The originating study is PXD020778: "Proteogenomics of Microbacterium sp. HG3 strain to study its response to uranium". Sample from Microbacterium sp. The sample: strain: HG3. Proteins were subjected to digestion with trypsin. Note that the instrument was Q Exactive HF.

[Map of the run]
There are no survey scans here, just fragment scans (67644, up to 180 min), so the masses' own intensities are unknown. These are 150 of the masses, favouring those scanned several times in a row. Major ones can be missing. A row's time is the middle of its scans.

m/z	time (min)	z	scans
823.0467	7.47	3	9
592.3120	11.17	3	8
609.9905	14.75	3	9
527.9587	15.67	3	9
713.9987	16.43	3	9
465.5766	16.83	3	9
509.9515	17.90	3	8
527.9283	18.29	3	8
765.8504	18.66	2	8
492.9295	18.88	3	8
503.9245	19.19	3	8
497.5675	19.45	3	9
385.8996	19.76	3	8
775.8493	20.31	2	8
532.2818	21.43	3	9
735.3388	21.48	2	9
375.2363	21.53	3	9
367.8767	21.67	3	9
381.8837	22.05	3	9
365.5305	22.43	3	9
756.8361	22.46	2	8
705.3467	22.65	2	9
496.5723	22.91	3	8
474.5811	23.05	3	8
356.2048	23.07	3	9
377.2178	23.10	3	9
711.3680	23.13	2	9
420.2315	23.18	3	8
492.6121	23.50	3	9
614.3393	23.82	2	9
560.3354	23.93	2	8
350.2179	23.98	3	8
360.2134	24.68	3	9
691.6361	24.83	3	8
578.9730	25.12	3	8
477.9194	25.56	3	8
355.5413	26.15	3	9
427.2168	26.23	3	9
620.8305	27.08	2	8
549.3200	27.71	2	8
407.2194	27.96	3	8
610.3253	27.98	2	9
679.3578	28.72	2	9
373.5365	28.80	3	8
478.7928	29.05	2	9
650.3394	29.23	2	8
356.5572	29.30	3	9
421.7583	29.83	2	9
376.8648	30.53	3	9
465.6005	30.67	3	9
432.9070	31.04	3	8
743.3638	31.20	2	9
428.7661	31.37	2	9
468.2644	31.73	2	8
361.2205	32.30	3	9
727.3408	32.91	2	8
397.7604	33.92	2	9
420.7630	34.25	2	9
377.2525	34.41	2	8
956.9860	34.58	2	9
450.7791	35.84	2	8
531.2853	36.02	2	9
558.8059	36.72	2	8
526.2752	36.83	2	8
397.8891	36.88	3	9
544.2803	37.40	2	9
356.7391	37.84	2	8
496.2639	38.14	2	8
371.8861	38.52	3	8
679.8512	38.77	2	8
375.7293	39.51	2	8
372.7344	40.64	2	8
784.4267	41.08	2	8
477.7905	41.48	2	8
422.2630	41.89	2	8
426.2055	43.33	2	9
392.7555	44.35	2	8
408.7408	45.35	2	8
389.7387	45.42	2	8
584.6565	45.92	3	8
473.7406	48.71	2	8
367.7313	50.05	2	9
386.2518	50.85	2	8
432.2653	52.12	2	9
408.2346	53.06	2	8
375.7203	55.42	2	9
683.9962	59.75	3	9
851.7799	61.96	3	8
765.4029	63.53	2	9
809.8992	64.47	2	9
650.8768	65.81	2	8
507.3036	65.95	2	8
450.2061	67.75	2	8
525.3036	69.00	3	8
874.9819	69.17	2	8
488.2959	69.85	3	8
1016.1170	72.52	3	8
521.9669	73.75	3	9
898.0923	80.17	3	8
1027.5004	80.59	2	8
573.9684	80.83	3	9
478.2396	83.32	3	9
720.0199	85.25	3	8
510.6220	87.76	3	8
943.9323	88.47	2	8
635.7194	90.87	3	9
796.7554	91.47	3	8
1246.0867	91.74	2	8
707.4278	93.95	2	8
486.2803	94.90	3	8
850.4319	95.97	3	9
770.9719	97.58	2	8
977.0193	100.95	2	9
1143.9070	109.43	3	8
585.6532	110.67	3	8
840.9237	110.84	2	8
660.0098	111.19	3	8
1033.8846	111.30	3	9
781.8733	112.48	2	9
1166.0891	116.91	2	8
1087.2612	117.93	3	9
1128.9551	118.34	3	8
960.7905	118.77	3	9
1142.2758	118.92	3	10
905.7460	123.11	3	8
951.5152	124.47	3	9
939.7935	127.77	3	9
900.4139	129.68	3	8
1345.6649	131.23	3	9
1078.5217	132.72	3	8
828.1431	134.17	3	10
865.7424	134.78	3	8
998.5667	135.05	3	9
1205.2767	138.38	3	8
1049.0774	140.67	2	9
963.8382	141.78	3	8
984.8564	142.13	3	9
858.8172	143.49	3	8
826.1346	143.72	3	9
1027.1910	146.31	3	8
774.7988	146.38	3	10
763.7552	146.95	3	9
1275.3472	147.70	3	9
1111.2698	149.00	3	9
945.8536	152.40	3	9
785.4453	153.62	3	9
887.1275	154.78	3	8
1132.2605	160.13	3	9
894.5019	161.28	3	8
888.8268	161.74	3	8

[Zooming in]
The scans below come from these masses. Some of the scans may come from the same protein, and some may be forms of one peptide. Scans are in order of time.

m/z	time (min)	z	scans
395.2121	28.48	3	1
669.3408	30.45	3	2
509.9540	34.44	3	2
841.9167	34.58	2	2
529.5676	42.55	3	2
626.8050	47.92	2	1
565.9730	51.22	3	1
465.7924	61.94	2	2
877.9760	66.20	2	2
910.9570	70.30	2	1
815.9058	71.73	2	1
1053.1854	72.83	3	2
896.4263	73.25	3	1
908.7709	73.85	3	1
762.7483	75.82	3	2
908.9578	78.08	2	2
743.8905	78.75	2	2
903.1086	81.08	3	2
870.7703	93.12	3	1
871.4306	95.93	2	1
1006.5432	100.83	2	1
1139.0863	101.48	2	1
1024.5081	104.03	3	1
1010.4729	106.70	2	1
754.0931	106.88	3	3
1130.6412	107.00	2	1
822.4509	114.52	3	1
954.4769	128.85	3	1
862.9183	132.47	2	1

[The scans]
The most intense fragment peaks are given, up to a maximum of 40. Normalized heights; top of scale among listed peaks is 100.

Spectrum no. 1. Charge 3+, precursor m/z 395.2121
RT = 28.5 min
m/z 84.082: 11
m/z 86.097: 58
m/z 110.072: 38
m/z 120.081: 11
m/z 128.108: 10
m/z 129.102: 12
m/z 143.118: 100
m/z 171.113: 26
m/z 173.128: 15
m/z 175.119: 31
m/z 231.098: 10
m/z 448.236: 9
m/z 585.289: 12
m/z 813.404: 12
Top hit: AVVTEVHWSR - 0.99
Peak labels: a2 = 143.12, immonium H = 110.07, y1 = 175.12, b2 = 171.11, y6 = 813.40, y4 = 585.29, int. TE = 231.10, y3 = 448.24

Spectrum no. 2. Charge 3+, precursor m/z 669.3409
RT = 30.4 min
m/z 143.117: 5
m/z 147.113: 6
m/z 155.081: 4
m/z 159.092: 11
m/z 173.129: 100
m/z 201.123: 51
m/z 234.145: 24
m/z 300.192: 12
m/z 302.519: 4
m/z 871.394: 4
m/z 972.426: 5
Top hit: SIVAAGEHYAGRNEAFVSK - 0.60
Peak labels: a2 = 173.13, b2 = 201.12, y2 = 234.15, b3 = 300.19, y1 = 147.11

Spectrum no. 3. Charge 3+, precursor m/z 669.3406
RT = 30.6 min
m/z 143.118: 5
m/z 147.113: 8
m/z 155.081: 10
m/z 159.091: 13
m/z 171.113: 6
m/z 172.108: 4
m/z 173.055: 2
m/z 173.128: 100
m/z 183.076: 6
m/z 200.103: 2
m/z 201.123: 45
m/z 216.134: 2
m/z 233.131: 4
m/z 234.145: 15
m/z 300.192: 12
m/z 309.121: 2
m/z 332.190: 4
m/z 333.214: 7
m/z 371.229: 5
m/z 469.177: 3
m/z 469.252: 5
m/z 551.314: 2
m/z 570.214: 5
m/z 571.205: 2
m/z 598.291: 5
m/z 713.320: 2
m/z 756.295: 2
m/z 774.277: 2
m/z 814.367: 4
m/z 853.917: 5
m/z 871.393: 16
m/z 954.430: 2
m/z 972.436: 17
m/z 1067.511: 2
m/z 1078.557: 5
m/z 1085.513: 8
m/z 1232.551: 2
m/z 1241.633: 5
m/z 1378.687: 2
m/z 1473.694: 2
Top hit: SIVAAGEHYAGRNEAFVSK - 0.99
Peak labels: a2 = 173.13, b2 = 201.12, y2 = 234.15, b3 = 300.19, y1 = 147.11, y3 = 333.21, int. VA = 171.11, y16^2 = 853.92, y11 = 1241.63, y10 = 1078.56, b12-NH3^2 = 598.29, b4 = 371.23, int. VA-CO = 143.12, y2-H2O = 216.13, int. AAG = 200.10, y12 = 1378.69, y5 = 551.31

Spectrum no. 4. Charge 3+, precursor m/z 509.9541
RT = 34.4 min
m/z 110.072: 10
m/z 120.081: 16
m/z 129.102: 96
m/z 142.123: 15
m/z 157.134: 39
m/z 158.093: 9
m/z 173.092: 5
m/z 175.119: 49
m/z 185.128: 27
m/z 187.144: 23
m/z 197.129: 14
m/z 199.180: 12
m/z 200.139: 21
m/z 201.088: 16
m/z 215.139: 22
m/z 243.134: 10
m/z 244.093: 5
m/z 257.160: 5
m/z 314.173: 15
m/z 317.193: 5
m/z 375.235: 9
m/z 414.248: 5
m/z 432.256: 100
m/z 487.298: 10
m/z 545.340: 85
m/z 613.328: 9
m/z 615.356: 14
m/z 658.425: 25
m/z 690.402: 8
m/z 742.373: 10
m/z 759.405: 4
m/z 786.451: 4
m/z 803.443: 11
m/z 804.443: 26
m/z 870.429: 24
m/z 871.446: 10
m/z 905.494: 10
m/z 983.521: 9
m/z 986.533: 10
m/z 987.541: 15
Top hit: AKLGDQEQIIGTVR - 0.99
Source protein: Response regulator transcription factor (PWF71_12890, A0AAJ5V768, Microbacterium maritypicum)
Peak labels: y4 = 432.26, y5 = 545.34, y1 = 175.12, y6 = 658.43, b8 = 870.43, b2 = 200.14, b7 = 742.37, b9 = 983.52, y3 = 375.24, b6 = 613.33, y1-NH3 = 158.09, y2-NH3 = 257.16, y4-H2O = 414.25, int. DQ = 244.09

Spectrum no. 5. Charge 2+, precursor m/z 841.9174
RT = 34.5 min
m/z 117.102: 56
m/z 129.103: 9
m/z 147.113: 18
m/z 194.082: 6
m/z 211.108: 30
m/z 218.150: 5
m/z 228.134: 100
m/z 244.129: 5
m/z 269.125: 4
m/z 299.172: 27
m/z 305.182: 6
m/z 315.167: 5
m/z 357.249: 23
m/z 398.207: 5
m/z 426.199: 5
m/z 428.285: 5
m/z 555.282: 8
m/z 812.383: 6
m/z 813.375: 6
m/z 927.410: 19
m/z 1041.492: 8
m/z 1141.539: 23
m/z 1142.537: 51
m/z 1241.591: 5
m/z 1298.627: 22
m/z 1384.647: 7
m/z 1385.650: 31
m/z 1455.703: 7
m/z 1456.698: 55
Top hit: VQASGVTIDEQSYSAK - 0.99
Source protein: Response regulator transcription factor (PWF71_12890, A0AAJ5V768, Microbacterium maritypicum)
Peak labels: b2 = 228.13, b2-NH3 = 211.11, b3 = 299.17, y10 = 1141.54, y8 = 927.41, y1 = 147.11, y1-H2O = 129.10, y5 = 555.28, y14 = 1455.70, y13 = 1384.65, y3 = 305.18, y7 = 812.38, int. ASGV = 315.17, y2 = 218.15, b5-NH3 = 426.20, int. SGV = 244.13

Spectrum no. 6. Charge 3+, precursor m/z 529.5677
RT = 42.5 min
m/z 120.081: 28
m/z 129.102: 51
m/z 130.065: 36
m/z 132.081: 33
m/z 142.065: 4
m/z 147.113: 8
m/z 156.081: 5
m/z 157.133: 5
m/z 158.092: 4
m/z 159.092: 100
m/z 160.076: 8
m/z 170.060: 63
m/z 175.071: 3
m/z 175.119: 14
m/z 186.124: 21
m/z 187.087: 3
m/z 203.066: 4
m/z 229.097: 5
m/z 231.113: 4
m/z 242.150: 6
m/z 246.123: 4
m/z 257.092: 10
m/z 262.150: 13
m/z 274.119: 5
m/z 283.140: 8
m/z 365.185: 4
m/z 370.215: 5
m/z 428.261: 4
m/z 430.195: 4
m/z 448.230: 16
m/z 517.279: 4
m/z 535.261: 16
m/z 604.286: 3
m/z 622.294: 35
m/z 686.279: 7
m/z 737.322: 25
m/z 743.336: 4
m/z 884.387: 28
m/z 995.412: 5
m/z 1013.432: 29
Top hit: WSDGKEFDSSWSR - 0.99
Peak labels: immonium W = 159.09, y5 = 622.29, y8 = 1013.43, y7 = 884.39, immonium F = 120.08, y6 = 737.32, int. GK = 186.12, y3 = 448.23, y4 = 535.26, y1 = 175.12, y2 = 262.15, b6-NH3 = 686.28, b2 = 274.12, int. DGKE = 430.20, a2 = 246.12, y1-NH3 = 158.09, int. SD = 203.07, y5-H2O = 604.29, int. SS = 175.07

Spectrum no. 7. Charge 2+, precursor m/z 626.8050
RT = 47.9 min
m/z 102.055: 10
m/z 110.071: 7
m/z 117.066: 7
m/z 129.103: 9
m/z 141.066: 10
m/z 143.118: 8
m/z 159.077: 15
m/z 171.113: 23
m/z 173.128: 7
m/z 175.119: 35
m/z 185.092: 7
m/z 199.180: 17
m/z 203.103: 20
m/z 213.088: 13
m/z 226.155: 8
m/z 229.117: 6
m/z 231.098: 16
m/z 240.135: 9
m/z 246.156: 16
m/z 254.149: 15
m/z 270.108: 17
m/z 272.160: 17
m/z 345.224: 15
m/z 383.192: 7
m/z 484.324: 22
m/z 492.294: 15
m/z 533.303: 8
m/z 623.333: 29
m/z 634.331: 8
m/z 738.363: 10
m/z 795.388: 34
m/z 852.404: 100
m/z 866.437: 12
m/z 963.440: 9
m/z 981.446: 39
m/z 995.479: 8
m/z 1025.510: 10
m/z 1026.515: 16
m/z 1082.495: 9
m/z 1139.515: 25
Top hit: LGTEGGDMFVAR - 0.99
Peak labels: y8 = 852.40, y9 = 981.45, y1 = 175.12, y7 = 795.39, y5 = 623.33, y11 = 1139.52, b2 = 171.11, int. TE-CO = 203.10, b3 = 272.16, y2 = 246.16, int. TE = 231.10, b3-H2O = 254.15, y4 = 492.29, y3 = 345.22, int. GT = 159.08, int. TE-H2O = 213.09, immonium E = 102.06, y6 = 738.36, int. GT-H2O = 141.07, y9-H2O = 963.44, y10 = 1082.50, a2 = 143.12, b4-H2O = 383.19

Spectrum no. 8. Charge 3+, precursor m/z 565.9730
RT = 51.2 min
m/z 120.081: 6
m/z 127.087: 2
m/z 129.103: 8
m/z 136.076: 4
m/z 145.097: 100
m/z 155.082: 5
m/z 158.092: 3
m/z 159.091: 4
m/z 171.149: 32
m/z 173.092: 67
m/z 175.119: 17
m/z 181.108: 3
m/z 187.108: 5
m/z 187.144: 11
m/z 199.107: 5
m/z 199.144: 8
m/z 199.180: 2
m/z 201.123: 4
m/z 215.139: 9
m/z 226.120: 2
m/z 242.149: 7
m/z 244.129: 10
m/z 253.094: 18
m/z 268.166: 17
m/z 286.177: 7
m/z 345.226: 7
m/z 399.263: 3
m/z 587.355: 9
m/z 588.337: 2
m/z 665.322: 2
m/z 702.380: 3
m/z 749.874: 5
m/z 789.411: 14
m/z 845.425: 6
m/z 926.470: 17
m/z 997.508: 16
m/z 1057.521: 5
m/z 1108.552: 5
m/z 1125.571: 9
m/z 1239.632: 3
Top hit: TAATLLQAHSDLEGIR - 0.99
Peak labels: a2 = 145.10, b2 = 173.09, y1 = 175.12, int. ATL-H2O = 268.17, y8 = 926.47, y9 = 997.51, y7 = 789.41, int. TL-CO = 187.14, b3 = 244.13, int. TL = 215.14, y10 = 1125.57, y5 = 587.36, y3 = 345.23, int. ATL = 286.18, int. LQ = 242.15, b2-H2O = 155.08, y6 = 702.38, y1-NH3 = 158.09, int. ATLL = 399.26, b3-H2O = 226.12

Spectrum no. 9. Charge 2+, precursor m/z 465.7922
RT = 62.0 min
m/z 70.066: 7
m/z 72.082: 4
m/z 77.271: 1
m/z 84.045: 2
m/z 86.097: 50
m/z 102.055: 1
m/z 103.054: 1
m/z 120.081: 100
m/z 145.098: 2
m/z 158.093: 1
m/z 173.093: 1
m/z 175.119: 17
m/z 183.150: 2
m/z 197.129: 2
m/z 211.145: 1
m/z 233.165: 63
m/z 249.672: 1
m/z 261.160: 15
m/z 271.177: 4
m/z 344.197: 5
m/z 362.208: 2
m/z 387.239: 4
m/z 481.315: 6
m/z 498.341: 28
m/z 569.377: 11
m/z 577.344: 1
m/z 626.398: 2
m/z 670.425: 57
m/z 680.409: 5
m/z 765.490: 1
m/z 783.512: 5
Top hit: FLTAPILR - 0.99
Peak labels: immonium F = 120.08, a2 = 233.17, y6 = 670.43, immonium L/I = 86.10, y4 = 498.34, y1 = 175.12, b2 = 261.16, y5 = 569.38, immonium P = 70.07, y4-NH3 = 481.32, y7 = 783.51, b3-H2O = 344.20, y2-NH3 = 271.18, int. TA-CO = 145.10, b3 = 362.21, int. PI-CO = 183.15, y1-NH3 = 158.09, int. PI = 211.15, y4^2 = 249.67, int. TA = 173.09

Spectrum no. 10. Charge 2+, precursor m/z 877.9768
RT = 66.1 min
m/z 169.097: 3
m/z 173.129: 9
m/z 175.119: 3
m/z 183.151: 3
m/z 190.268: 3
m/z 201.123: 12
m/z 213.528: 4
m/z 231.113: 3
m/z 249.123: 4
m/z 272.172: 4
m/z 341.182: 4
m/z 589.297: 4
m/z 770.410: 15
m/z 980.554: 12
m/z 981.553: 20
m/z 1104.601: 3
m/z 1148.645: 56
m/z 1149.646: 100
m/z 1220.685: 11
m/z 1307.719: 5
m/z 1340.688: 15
Top hit: SLFTSAPAPIPQATTPR - 0.90
Peak labels: y11 = 1148.65, y7 = 770.41, b2 = 201.12, y9 = 980.55, a2 = 173.13, b6-H2O = 589.30, y2 = 272.17, y1 = 175.12

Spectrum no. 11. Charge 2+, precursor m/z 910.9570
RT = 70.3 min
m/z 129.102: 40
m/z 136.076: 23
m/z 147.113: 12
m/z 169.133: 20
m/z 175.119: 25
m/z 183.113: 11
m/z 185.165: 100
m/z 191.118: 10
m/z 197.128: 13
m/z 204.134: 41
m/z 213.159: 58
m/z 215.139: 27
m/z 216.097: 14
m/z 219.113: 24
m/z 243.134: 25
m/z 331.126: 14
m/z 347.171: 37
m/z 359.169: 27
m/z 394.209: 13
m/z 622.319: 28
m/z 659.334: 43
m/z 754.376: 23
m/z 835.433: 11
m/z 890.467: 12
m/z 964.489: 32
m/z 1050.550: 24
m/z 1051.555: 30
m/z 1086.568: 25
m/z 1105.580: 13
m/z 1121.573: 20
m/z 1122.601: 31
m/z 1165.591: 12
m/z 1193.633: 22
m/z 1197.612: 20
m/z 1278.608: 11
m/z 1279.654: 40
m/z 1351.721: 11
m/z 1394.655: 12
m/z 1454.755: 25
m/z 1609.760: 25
Top hit: VITNDGGSIENVDIW(kyn)GK - 0.90
Peak labels: a2 = 185.17, b2 = 213.16, y2 = 204.13, y1-H2O = 129.10, y8 = 964.49, y5 = 622.32, int. TND = 331.13, y3 = 394.21, y1 = 147.11, y7 = 835.43

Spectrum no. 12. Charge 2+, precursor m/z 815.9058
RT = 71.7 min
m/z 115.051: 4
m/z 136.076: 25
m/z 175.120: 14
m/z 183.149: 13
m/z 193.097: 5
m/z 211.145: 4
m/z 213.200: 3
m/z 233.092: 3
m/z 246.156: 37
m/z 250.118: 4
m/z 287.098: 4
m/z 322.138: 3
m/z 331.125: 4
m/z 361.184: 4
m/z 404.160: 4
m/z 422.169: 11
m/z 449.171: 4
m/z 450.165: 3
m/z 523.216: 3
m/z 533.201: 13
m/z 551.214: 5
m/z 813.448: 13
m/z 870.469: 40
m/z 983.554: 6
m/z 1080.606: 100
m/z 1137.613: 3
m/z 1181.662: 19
Top hit: GGDGYTPIGPELIDAR - 0.99
Peak labels: y10 = 1080.61, y8 = 870.47, y2 = 246.16, immonium Y = 136.08, y11 = 1181.66, y1 = 175.12, y7 = 813.45, int. PI-CO = 183.15, b6-H2O = 533.20, a5 = 422.17, y9 = 983.55, b6 = 551.21, b2 = 115.05, int. PI = 211.15, y3 = 361.18, b4 = 287.10, a6 = 523.22, b5 = 450.17, int. GYT = 322.14

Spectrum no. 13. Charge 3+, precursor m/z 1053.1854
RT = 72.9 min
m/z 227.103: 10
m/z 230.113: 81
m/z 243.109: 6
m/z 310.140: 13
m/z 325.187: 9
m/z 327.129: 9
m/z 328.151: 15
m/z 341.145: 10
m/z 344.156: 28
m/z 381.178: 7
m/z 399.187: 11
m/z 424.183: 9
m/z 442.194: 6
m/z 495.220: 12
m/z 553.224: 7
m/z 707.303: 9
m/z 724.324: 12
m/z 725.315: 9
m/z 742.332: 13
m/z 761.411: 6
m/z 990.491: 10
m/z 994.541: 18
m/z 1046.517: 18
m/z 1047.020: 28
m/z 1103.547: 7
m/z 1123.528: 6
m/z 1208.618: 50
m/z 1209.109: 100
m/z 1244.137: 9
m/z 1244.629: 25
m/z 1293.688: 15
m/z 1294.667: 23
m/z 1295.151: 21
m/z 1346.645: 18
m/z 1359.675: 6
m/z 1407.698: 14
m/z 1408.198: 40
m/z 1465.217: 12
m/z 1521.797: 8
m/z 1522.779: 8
Top hit: TQNPETAPLNPAEGTDLDALDRGTYTQLR - 0.90
Source protein: PH domain-containing protein (PWF71_03185, A0AAJ5VCF8, Microbacterium maritypicum)
Peak labels: b2 = 230.11, y22^2 = 1208.62, y26^2 13C = 1408.20, b3 = 344.16, y19^2 13C = 1047.02, y23^2 13C = 1244.63, y24^2 = 1294.67, y19^2 = 1046.52, y8 = 994.54, y11 = 1293.69, int. PET = 328.15, y26^2 = 1407.70, int. PET-H2O = 310.14, b7 = 742.33, b7-H2O = 724.32, int. PETA = 399.19, int. PE = 227.10, int. NPE = 341.15, b7-NH3 = 725.32, b3-NH3 = 327.13, y23^2 = 1244.14, b4-NH3 = 424.18, int. PLN = 325.19, y13 = 1521.80, b5-NH3 = 553.22, y20^2 = 1103.55, int. NPET = 442.19, int. QN = 243.11, y13^2 = 761.41

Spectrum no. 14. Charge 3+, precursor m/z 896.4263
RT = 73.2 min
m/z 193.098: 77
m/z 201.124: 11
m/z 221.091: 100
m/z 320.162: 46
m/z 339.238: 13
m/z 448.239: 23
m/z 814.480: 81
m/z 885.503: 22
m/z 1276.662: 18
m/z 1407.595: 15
Top hit: GYVFNSDEVDREPYMAPGLVTAEK - 0.90
Peak labels: b2 = 221.09, a2 = 193.10, b3 = 320.16, y4 = 448.24, y9 = 885.50, y12 = 1276.66, int. VT = 201.12

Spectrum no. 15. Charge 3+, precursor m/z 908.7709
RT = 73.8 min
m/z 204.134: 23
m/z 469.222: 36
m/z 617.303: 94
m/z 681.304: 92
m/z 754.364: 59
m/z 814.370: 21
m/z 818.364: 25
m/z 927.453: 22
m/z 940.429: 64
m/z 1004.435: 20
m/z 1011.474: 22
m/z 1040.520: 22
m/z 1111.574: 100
Top hit: DGELRDQLLAHGTELAWHPDFM(ox)R at M+1 - 0.90
Peak labels: b10 = 1111.57, y5-CH4SO = 617.30, y5 = 681.30, y6-CH4SO = 754.36, y3 = 469.22, y6 = 818.36, b8 = 927.45, y8-CH4SO = 1011.47, b7 = 814.37, y7 = 1004.44

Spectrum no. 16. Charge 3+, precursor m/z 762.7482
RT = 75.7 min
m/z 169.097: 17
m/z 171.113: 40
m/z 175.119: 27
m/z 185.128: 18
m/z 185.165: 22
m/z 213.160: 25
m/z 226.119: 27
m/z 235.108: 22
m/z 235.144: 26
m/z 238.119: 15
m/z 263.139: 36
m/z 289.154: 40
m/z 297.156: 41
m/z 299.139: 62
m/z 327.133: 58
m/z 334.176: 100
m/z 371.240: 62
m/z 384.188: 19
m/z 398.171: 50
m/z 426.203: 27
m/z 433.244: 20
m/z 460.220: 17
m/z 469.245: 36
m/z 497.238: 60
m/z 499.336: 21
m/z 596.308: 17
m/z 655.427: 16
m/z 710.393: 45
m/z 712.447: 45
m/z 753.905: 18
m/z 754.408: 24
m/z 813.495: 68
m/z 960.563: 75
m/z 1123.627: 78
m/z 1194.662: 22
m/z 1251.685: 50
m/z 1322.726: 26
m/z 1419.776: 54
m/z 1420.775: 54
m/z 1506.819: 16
Top hit: VAYYVIASPAGAYFTGGVKPVR - 0.99
Peak labels: b3 = 334.18, y10 = 1123.63, y9 = 960.56, y8 = 813.50, y3 = 371.24, int. YY-CO = 299.14, b4 = 497.24, int. YY = 327.13, y14 13C = 1420.78, y14 = 1419.78, y12 = 1251.69, int. AYY = 398.17, y14^2 = 710.39, y7 = 712.45, int. PAGA = 297.16, b2 = 171.11, a4 = 469.25, int. YV = 263.14, int. PAG = 226.12, y1 = 175.12, int. YYV = 426.20, y13 = 1322.73, int. YV-CO = 235.14, int. VI = 213.16, y15^2 13C = 754.41, y11 = 1194.66, int. VI-CO = 185.17, int. AY = 235.11, y4 = 499.34, int. IA = 185.13, y15^2 = 753.91, int. PAGAY = 460.22, b5 = 596.31, int. PA = 169.10, y6 = 655.43, y15 = 1506.82

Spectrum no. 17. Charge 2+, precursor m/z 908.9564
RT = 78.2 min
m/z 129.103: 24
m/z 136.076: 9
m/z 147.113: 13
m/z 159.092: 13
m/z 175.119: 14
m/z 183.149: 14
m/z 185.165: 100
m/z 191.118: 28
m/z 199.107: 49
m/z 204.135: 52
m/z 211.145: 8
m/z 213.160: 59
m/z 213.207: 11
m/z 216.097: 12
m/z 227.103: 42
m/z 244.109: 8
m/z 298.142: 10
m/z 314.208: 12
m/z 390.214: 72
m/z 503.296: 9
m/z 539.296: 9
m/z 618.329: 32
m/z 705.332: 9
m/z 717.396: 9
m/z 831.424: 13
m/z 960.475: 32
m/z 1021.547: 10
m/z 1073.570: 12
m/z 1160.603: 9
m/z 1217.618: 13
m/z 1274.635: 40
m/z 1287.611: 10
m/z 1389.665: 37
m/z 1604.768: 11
Compared with scan 11, this peptide measures about 4.00 Da lighter. Recurring here: scan 11's b2, y1 and y2. Moved by the same mass: that scan's y3 to 390.21, y5 to 618.33, y7 to 831.42, y8 to 960.48.
Top hit: VITNDGGSIENVDIWGK - 0.99
Peak labels: a2 = 185.17, y3 = 390.21, b2 = 213.16, y2 = 204.14, y12 = 1274.64, y13 = 1389.67, y5 = 618.33, y8 = 960.48, y1-H2O = 129.10, y11 = 1217.62, immonium W = 159.09, y1 = 147.11, y7 = 831.42, y9 = 1073.57, int. TN = 216.10, b3 = 314.21, y15 = 1604.77, y10 = 1160.60, y6 = 717.40, y4 = 503.30, int. WG = 244.11

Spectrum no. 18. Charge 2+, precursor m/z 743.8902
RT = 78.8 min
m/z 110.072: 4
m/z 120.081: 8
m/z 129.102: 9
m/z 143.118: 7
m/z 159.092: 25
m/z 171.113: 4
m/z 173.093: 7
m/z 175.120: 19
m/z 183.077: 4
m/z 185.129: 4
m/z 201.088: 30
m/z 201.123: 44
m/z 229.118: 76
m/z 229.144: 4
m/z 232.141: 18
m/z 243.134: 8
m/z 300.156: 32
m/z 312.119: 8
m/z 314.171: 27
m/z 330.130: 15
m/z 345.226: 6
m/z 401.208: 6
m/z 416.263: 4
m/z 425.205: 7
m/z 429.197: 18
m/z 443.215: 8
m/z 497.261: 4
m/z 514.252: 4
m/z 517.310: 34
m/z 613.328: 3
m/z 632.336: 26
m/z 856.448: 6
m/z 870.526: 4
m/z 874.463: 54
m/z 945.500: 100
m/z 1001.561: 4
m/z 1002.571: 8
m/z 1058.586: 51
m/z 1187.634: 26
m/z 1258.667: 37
Top hit: VEAELAELDTALGR - 0.99
Peak labels: y9 = 945.50, b2 = 229.12, y8 = 874.46, y10 = 1058.59, a2 = 201.12, y12 = 1258.67, y5 = 517.31, b3 = 300.16, int. EA = 201.09, int. AEL = 314.17, y11 = 1187.63, y6 = 632.34, y1 = 175.12, b4 = 429.20, y2 = 232.14, int. EAE = 330.13, int. EAE-H2O = 312.12, int. EAEL = 443.22, int. EL = 243.13, int. TA = 173.09, int. LG-CO = 143.12, y3 = 345.23, y8-H2O = 856.45, y4 = 416.26, int. LG = 171.11, int. LA = 185.13, int. EA-H2O = 183.08

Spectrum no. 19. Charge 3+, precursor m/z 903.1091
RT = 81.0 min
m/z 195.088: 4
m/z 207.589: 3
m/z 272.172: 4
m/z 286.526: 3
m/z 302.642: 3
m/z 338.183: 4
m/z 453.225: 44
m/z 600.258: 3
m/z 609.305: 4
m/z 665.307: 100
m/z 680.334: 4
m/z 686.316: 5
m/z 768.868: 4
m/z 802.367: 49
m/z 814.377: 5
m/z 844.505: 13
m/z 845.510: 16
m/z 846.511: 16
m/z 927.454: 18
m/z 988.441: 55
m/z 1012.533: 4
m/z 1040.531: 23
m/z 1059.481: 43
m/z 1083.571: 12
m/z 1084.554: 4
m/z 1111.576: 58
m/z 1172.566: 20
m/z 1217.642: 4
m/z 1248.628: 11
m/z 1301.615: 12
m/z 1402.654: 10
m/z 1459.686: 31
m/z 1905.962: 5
Top hit: DGELRDQLLAHGTELAWHPDFMR - 0.99
Peak labels: y5 = 665.31, b10 = 1111.58, y7 = 988.44, y6 = 802.37, y3 = 453.23, y8 = 1059.48, y12 = 1459.69, b9 = 1040.53, y9 = 1172.57, b8 = 927.45, y10 = 1301.62, b11 = 1248.63, y11 = 1402.65, b7 = 814.38, b6 = 686.32, b17 = 1905.96, int. HG = 195.09

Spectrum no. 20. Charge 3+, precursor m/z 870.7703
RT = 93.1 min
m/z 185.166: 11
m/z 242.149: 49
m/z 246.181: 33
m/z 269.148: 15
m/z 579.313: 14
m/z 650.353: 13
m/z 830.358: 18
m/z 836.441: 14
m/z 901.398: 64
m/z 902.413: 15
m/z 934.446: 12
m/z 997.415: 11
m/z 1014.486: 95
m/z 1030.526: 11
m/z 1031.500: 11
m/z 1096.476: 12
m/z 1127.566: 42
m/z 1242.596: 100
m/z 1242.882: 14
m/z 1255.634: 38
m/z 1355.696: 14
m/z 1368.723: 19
Top hit: DSAGREVDAILQLPDGHWAGFEVK - 0.90
Peak labels: y11 = 1242.60, b10 = 1014.49, b9 = 901.40, int. LQ = 242.15, b11 = 1127.57, b12 = 1255.63, y2 = 246.18, b13 = 1368.72, b8 = 830.36, y5 = 579.31, y7 = 836.44, y12 = 1355.70, y6 = 650.35, y9 = 1030.53

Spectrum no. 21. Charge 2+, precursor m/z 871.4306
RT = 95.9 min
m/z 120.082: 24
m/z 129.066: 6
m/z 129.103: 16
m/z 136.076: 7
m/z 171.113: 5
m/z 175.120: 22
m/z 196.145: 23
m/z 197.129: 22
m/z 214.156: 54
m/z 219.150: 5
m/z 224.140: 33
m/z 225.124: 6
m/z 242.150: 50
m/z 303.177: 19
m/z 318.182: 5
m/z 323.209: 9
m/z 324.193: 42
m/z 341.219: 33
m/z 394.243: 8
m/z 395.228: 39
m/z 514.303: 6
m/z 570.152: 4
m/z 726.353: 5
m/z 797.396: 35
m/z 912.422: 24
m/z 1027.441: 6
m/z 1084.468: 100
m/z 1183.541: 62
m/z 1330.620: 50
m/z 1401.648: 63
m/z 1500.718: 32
Top hit: QLVAFVGDDAFFEGAR - 0.99
Peak labels: y10 = 1084.47, y13 = 1401.65, y11 = 1183.54, a2 = 214.16, b2 = 242.15, y12 = 1330.62, b3-NH3 = 324.19, b4-NH3 = 395.23, y7 = 797.40, b3 = 341.22, b2-H2O = 224.14, y14 = 1500.72, immonium F = 120.08, y8 = 912.42, y1 = 175.12, y3 = 303.18, b3-H2O = 323.21, b4-H2O = 394.24, b2-NH3 = 225.12, y9 = 1027.44, int. GA = 129.07, y6 = 726.35, int. VA = 171.11, int. VAF = 318.18

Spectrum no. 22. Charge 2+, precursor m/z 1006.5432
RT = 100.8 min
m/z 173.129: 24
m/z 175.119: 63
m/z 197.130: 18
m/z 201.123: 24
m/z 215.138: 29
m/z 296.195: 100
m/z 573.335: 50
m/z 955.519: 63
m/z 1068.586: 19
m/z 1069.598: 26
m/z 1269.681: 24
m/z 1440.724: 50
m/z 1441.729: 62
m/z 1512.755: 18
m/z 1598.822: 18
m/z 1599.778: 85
Top hit: LTVVSAGDAELGPLDAIVDR at M+1 - 0.90
Peak labels: b3-H2O = 296.20, y9 = 955.52, y1 = 175.12, y14 13C = 1441.73, y14 = 1440.72, y5 = 573.34, b2 = 215.14, y10 13C = 1069.60, int. TV-CO = 173.13, int. TV = 201.12, y10 = 1068.59, y16 = 1598.82, b2-H2O = 197.13

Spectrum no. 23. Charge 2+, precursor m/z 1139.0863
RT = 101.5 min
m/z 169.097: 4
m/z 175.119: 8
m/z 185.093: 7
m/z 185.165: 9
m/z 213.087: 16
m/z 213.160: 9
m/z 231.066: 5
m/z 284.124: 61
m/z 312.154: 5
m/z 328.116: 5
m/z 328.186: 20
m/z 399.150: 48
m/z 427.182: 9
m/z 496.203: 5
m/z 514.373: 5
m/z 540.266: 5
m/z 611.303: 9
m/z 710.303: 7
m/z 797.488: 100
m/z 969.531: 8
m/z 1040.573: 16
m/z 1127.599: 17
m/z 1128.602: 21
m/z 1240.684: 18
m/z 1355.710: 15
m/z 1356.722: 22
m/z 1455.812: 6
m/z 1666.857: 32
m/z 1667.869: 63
Top hit: IVDPADPDVDLSAGDPGELLLR - 0.99
Peak labels: y7 = 797.49, y16 13C = 1667.87, int. DPA = 284.12, int. DPAD = 399.15, y16 = 1666.86, y13 13C = 1356.72, y11 13C = 1128.60, b3 = 328.19, y12 = 1240.68, y11 = 1127.60, int. DP = 213.09, y10 = 1040.57, y13 = 1355.71, a2 = 185.17, b2 = 213.16, b6 = 611.30, int. DPDV = 427.18, y9 = 969.53, y1 = 175.12, int. DP-CO = 185.09, int. PADPD = 496.20, int. DPD = 328.12, int. PDVDL = 540.27, int. VDP = 312.15, y4 = 514.37, int. PA = 169.10

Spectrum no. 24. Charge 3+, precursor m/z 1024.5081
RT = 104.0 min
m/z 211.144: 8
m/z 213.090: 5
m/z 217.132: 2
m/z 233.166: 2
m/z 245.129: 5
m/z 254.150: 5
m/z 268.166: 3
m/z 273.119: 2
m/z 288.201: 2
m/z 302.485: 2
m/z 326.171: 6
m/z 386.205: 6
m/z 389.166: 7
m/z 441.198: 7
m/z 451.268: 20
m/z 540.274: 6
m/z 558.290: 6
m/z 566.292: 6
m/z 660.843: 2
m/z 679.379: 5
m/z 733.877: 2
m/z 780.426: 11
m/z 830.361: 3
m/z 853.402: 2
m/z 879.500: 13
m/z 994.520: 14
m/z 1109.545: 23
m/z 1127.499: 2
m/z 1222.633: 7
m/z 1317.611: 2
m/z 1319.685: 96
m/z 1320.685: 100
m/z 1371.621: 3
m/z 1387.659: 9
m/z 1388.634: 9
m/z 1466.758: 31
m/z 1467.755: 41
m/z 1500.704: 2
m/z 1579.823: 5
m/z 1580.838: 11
Top hit: none found

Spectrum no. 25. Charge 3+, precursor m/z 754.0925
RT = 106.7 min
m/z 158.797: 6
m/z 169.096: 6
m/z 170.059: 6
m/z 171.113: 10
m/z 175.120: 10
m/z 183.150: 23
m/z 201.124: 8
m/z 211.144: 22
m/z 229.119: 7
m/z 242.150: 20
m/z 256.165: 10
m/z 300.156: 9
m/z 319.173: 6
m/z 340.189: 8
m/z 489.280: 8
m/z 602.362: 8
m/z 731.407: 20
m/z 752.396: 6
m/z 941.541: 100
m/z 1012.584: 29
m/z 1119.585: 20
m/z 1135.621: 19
Top hit: AALQPIAGNLGEIAPLELAVGSR - 0.90
Peak labels: y9 = 941.54, y10 = 1012.58, int. PI-CO = 183.15, int. PI = 211.14, y7 = 731.41, int. LQ = 242.15, b12 = 1135.62, b3 = 256.17, y1 = 175.12, int. LG = 171.11, int. LGE = 300.16, y5 = 489.28, int. PLE = 340.19, y6 = 602.36, y3 = 319.17, int. AP = 169.10

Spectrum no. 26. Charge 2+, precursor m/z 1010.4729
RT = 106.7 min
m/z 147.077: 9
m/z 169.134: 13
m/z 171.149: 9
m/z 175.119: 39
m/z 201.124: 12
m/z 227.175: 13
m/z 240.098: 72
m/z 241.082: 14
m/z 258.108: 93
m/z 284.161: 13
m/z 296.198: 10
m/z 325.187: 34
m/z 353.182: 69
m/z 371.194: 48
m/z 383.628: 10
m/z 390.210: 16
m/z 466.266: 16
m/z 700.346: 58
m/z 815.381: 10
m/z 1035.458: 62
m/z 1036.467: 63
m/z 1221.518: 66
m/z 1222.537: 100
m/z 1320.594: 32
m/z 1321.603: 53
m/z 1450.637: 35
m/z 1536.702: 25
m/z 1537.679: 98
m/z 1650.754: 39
Top hit: EQLLSEVWGYDYFGGTR - 0.99
Source protein: Response regulator transcription factor (PWF71_12890, A0AAJ5V768, Microbacterium maritypicum)
Peak labels: b2 = 258.11, b2-H2O = 240.10, b3-H2O = 353.18, y10 = 1221.52, y9 13C = 1036.47, y9 = 1035.46, b6 = 700.35, b3 = 371.19, y1 = 175.12, b11 = 1320.59, y13 = 1536.70, b4-H2O = 466.27, y4 = 390.21, b2-NH3 = 241.08, int. LL = 227.18, int. LS = 201.12, y7 = 815.38

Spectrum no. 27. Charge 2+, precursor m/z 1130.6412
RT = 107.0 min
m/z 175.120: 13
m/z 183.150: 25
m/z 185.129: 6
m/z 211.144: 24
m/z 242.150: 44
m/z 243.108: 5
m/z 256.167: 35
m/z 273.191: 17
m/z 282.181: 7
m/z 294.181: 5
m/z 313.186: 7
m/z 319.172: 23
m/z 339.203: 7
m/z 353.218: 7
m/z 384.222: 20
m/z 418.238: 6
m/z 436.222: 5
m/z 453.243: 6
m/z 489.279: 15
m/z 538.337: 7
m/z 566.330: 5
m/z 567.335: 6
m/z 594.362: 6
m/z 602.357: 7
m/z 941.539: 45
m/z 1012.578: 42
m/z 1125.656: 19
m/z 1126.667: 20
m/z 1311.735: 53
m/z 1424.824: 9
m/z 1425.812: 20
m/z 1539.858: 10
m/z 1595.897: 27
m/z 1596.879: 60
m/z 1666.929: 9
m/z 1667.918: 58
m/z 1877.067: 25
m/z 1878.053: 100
Same neutral mass as scan 25, at another charge and at about the same time. Recurring here: scan 25's b3, y1, y3, y5, y6, y9 and y10.
Top hit: AALQPIAGNLGEIAPLELAVGSR - 0.99
Peak labels: y13 = 1311.74, y9 = 941.54, int. LQ = 242.15, y10 = 1012.58, b3 = 256.17, y16 = 1595.90, int. PI-CO = 183.15, y19 = 1877.07, int. PI = 211.14, y3 = 319.17, y11 13C = 1126.67, b4 = 384.22, y11 = 1125.66, y5 = 489.28, y1 = 175.12, y17 = 1666.93, y14 = 1424.82, y6 = 602.36, int. LQP = 339.20, int. PIA = 282.18, int. ALQ = 313.19, int. PIAGN = 453.24, b6 = 594.36, y4 = 418.24, int. AL = 185.13, int. PIAGNL = 566.33, int. AGN = 243.11

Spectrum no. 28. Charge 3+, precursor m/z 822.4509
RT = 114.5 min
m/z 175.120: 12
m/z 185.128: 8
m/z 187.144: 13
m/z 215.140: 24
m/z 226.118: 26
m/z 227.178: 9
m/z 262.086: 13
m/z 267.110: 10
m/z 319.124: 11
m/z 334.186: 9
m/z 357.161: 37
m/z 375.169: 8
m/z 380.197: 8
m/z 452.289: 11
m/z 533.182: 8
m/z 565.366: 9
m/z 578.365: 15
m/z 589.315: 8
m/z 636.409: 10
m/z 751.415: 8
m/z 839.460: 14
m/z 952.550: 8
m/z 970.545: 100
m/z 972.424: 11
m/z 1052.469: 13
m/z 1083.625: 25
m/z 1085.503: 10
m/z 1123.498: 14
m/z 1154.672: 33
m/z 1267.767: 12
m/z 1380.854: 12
Top hit: ITC(cam)WADPGALLLALPTGHPVHIL - 0.90
Peak labels: y9 = 970.55, b3-H2O = 357.16, y11 = 1154.67, int. PGA = 226.12, y10 = 1083.63, b2 = 215.14, y5 = 578.37, int. TC(cam) = 262.09, a2 = 187.14, y12 = 1267.77, y13 = 1380.85, b9 = 972.42, int. PGALL = 452.29, b10 = 1085.50, int. HPV = 334.19, int. C(cam)WAD = 533.18, y9-H2O = 952.55, int. AL = 185.13, b3 = 375.17

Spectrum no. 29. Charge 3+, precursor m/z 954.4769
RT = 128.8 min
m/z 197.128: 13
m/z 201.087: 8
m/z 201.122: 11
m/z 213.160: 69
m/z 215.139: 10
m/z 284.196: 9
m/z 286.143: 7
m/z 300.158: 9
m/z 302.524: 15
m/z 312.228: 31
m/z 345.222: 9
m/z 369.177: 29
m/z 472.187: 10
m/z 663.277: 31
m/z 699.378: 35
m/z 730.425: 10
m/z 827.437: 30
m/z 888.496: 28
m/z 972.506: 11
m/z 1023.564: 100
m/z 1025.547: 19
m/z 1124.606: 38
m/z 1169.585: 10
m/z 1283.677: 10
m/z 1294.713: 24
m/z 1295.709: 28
Top hit: no confident match
Part of the spectrum fits: IVVLDSPQMDALVALGITPVGAPEIGAGR (3+, m/z 953.86): b2 = 213.16, b3 = 312.23, y7 = 699.38, y9 = 827.44, y11 = 1023.56, y12 = 1124.61, b11 = 1169.59, y14 = 1294.71

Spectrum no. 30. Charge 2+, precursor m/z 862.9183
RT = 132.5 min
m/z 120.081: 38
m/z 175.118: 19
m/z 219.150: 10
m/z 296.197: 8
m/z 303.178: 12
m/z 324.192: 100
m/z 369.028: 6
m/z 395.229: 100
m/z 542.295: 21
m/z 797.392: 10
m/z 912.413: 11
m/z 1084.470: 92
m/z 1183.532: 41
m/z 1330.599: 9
Relative to scan 21, the neutral mass is about 17.02 Da lighter. The peaks in common include that scan's y1, y3, y7, y8, y10, y11 and y12. Moved by the same mass: that scan's b3 to 324.19.
Top hit: (pyro)-QLVAFVGDDAFFEGAR - 0.99
Peak labels: b4 = 395.23, b3 = 324.19, y10 = 1084.47, y11 = 1183.53, immonium F = 120.08, b5 = 542.30, y1 = 175.12, y3 = 303.18, y8 = 912.41, y7 = 797.39, y12 = 1330.60, a3 = 296.20

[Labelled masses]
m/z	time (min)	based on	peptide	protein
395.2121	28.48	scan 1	AVVTEVHWSR	-
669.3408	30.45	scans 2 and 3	SIVAAGEHYAGRNEAFVSK	-
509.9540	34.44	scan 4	AKLGDQEQIIGTVR	Response regulator transcription factor (A0AAJ5V768)
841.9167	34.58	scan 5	VQASGVTIDEQSYSAK	Response regulator transcription factor (A0AAJ5V768)
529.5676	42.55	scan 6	WSDGKEFDSSWSR	-
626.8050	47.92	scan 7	LGTEGGDMFVAR	-
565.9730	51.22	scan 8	TAATLLQAHSDLEGIR	-
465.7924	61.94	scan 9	FLTAPILR	-
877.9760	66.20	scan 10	SLFTSAPAPIPQATTPR	-
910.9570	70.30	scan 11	VITNDGGSIENVDIW(kyn)GK	-
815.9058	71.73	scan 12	GGDGYTPIGPELIDAR	-
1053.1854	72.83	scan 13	TQNPETAPLNPAEGTDLDALDRGTYTQLR	PH domain-containing protein (A0AAJ5VCF8)
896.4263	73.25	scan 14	GYVFNSDEVDREPYMAPGLVTAEK	-
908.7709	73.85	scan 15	DGELRDQLLAHGTELAWHPDFM(ox)R at M+1	-
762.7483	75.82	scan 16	VAYYVIASPAGAYFTGGVKPVR	-
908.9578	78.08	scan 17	VITNDGGSIENVDIWGK	-
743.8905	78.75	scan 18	VEAELAELDTALGR	-
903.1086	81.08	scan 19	DGELRDQLLAHGTELAWHPDFMR	-
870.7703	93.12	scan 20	DSAGREVDAILQLPDGHWAGFEVK	-
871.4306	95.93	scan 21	QLVAFVGDDAFFEGAR	-
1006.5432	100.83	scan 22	LTVVSAGDAELGPLDAIVDR at M+1	-
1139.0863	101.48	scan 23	IVDPADPDVDLSAGDPGELLLR	-
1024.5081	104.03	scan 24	no label	-
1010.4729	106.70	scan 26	EQLLSEVWGYDYFGGTR	Response regulator transcription factor (A0AAJ5V768)
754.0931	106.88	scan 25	AALQPIAGNLGEIAPLELAVGSR	-
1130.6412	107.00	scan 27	AALQPIAGNLGEIAPLELAVGSR	-
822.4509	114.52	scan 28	ITC(cam)WADPGALLLALPTGHPVHIL	-
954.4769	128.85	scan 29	no label	-
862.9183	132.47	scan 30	(pyro)-QLVAFVGDDAFFEGAR	-

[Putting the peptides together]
- Scans 4, 5 and 26: 3 peptides of Response regulator transcription factor (PWF71_12890, A0AAJ5V768, Microbacterium maritypicum). These scans cover residues 124-139, 169-185 and 196-209 of its 227 residues.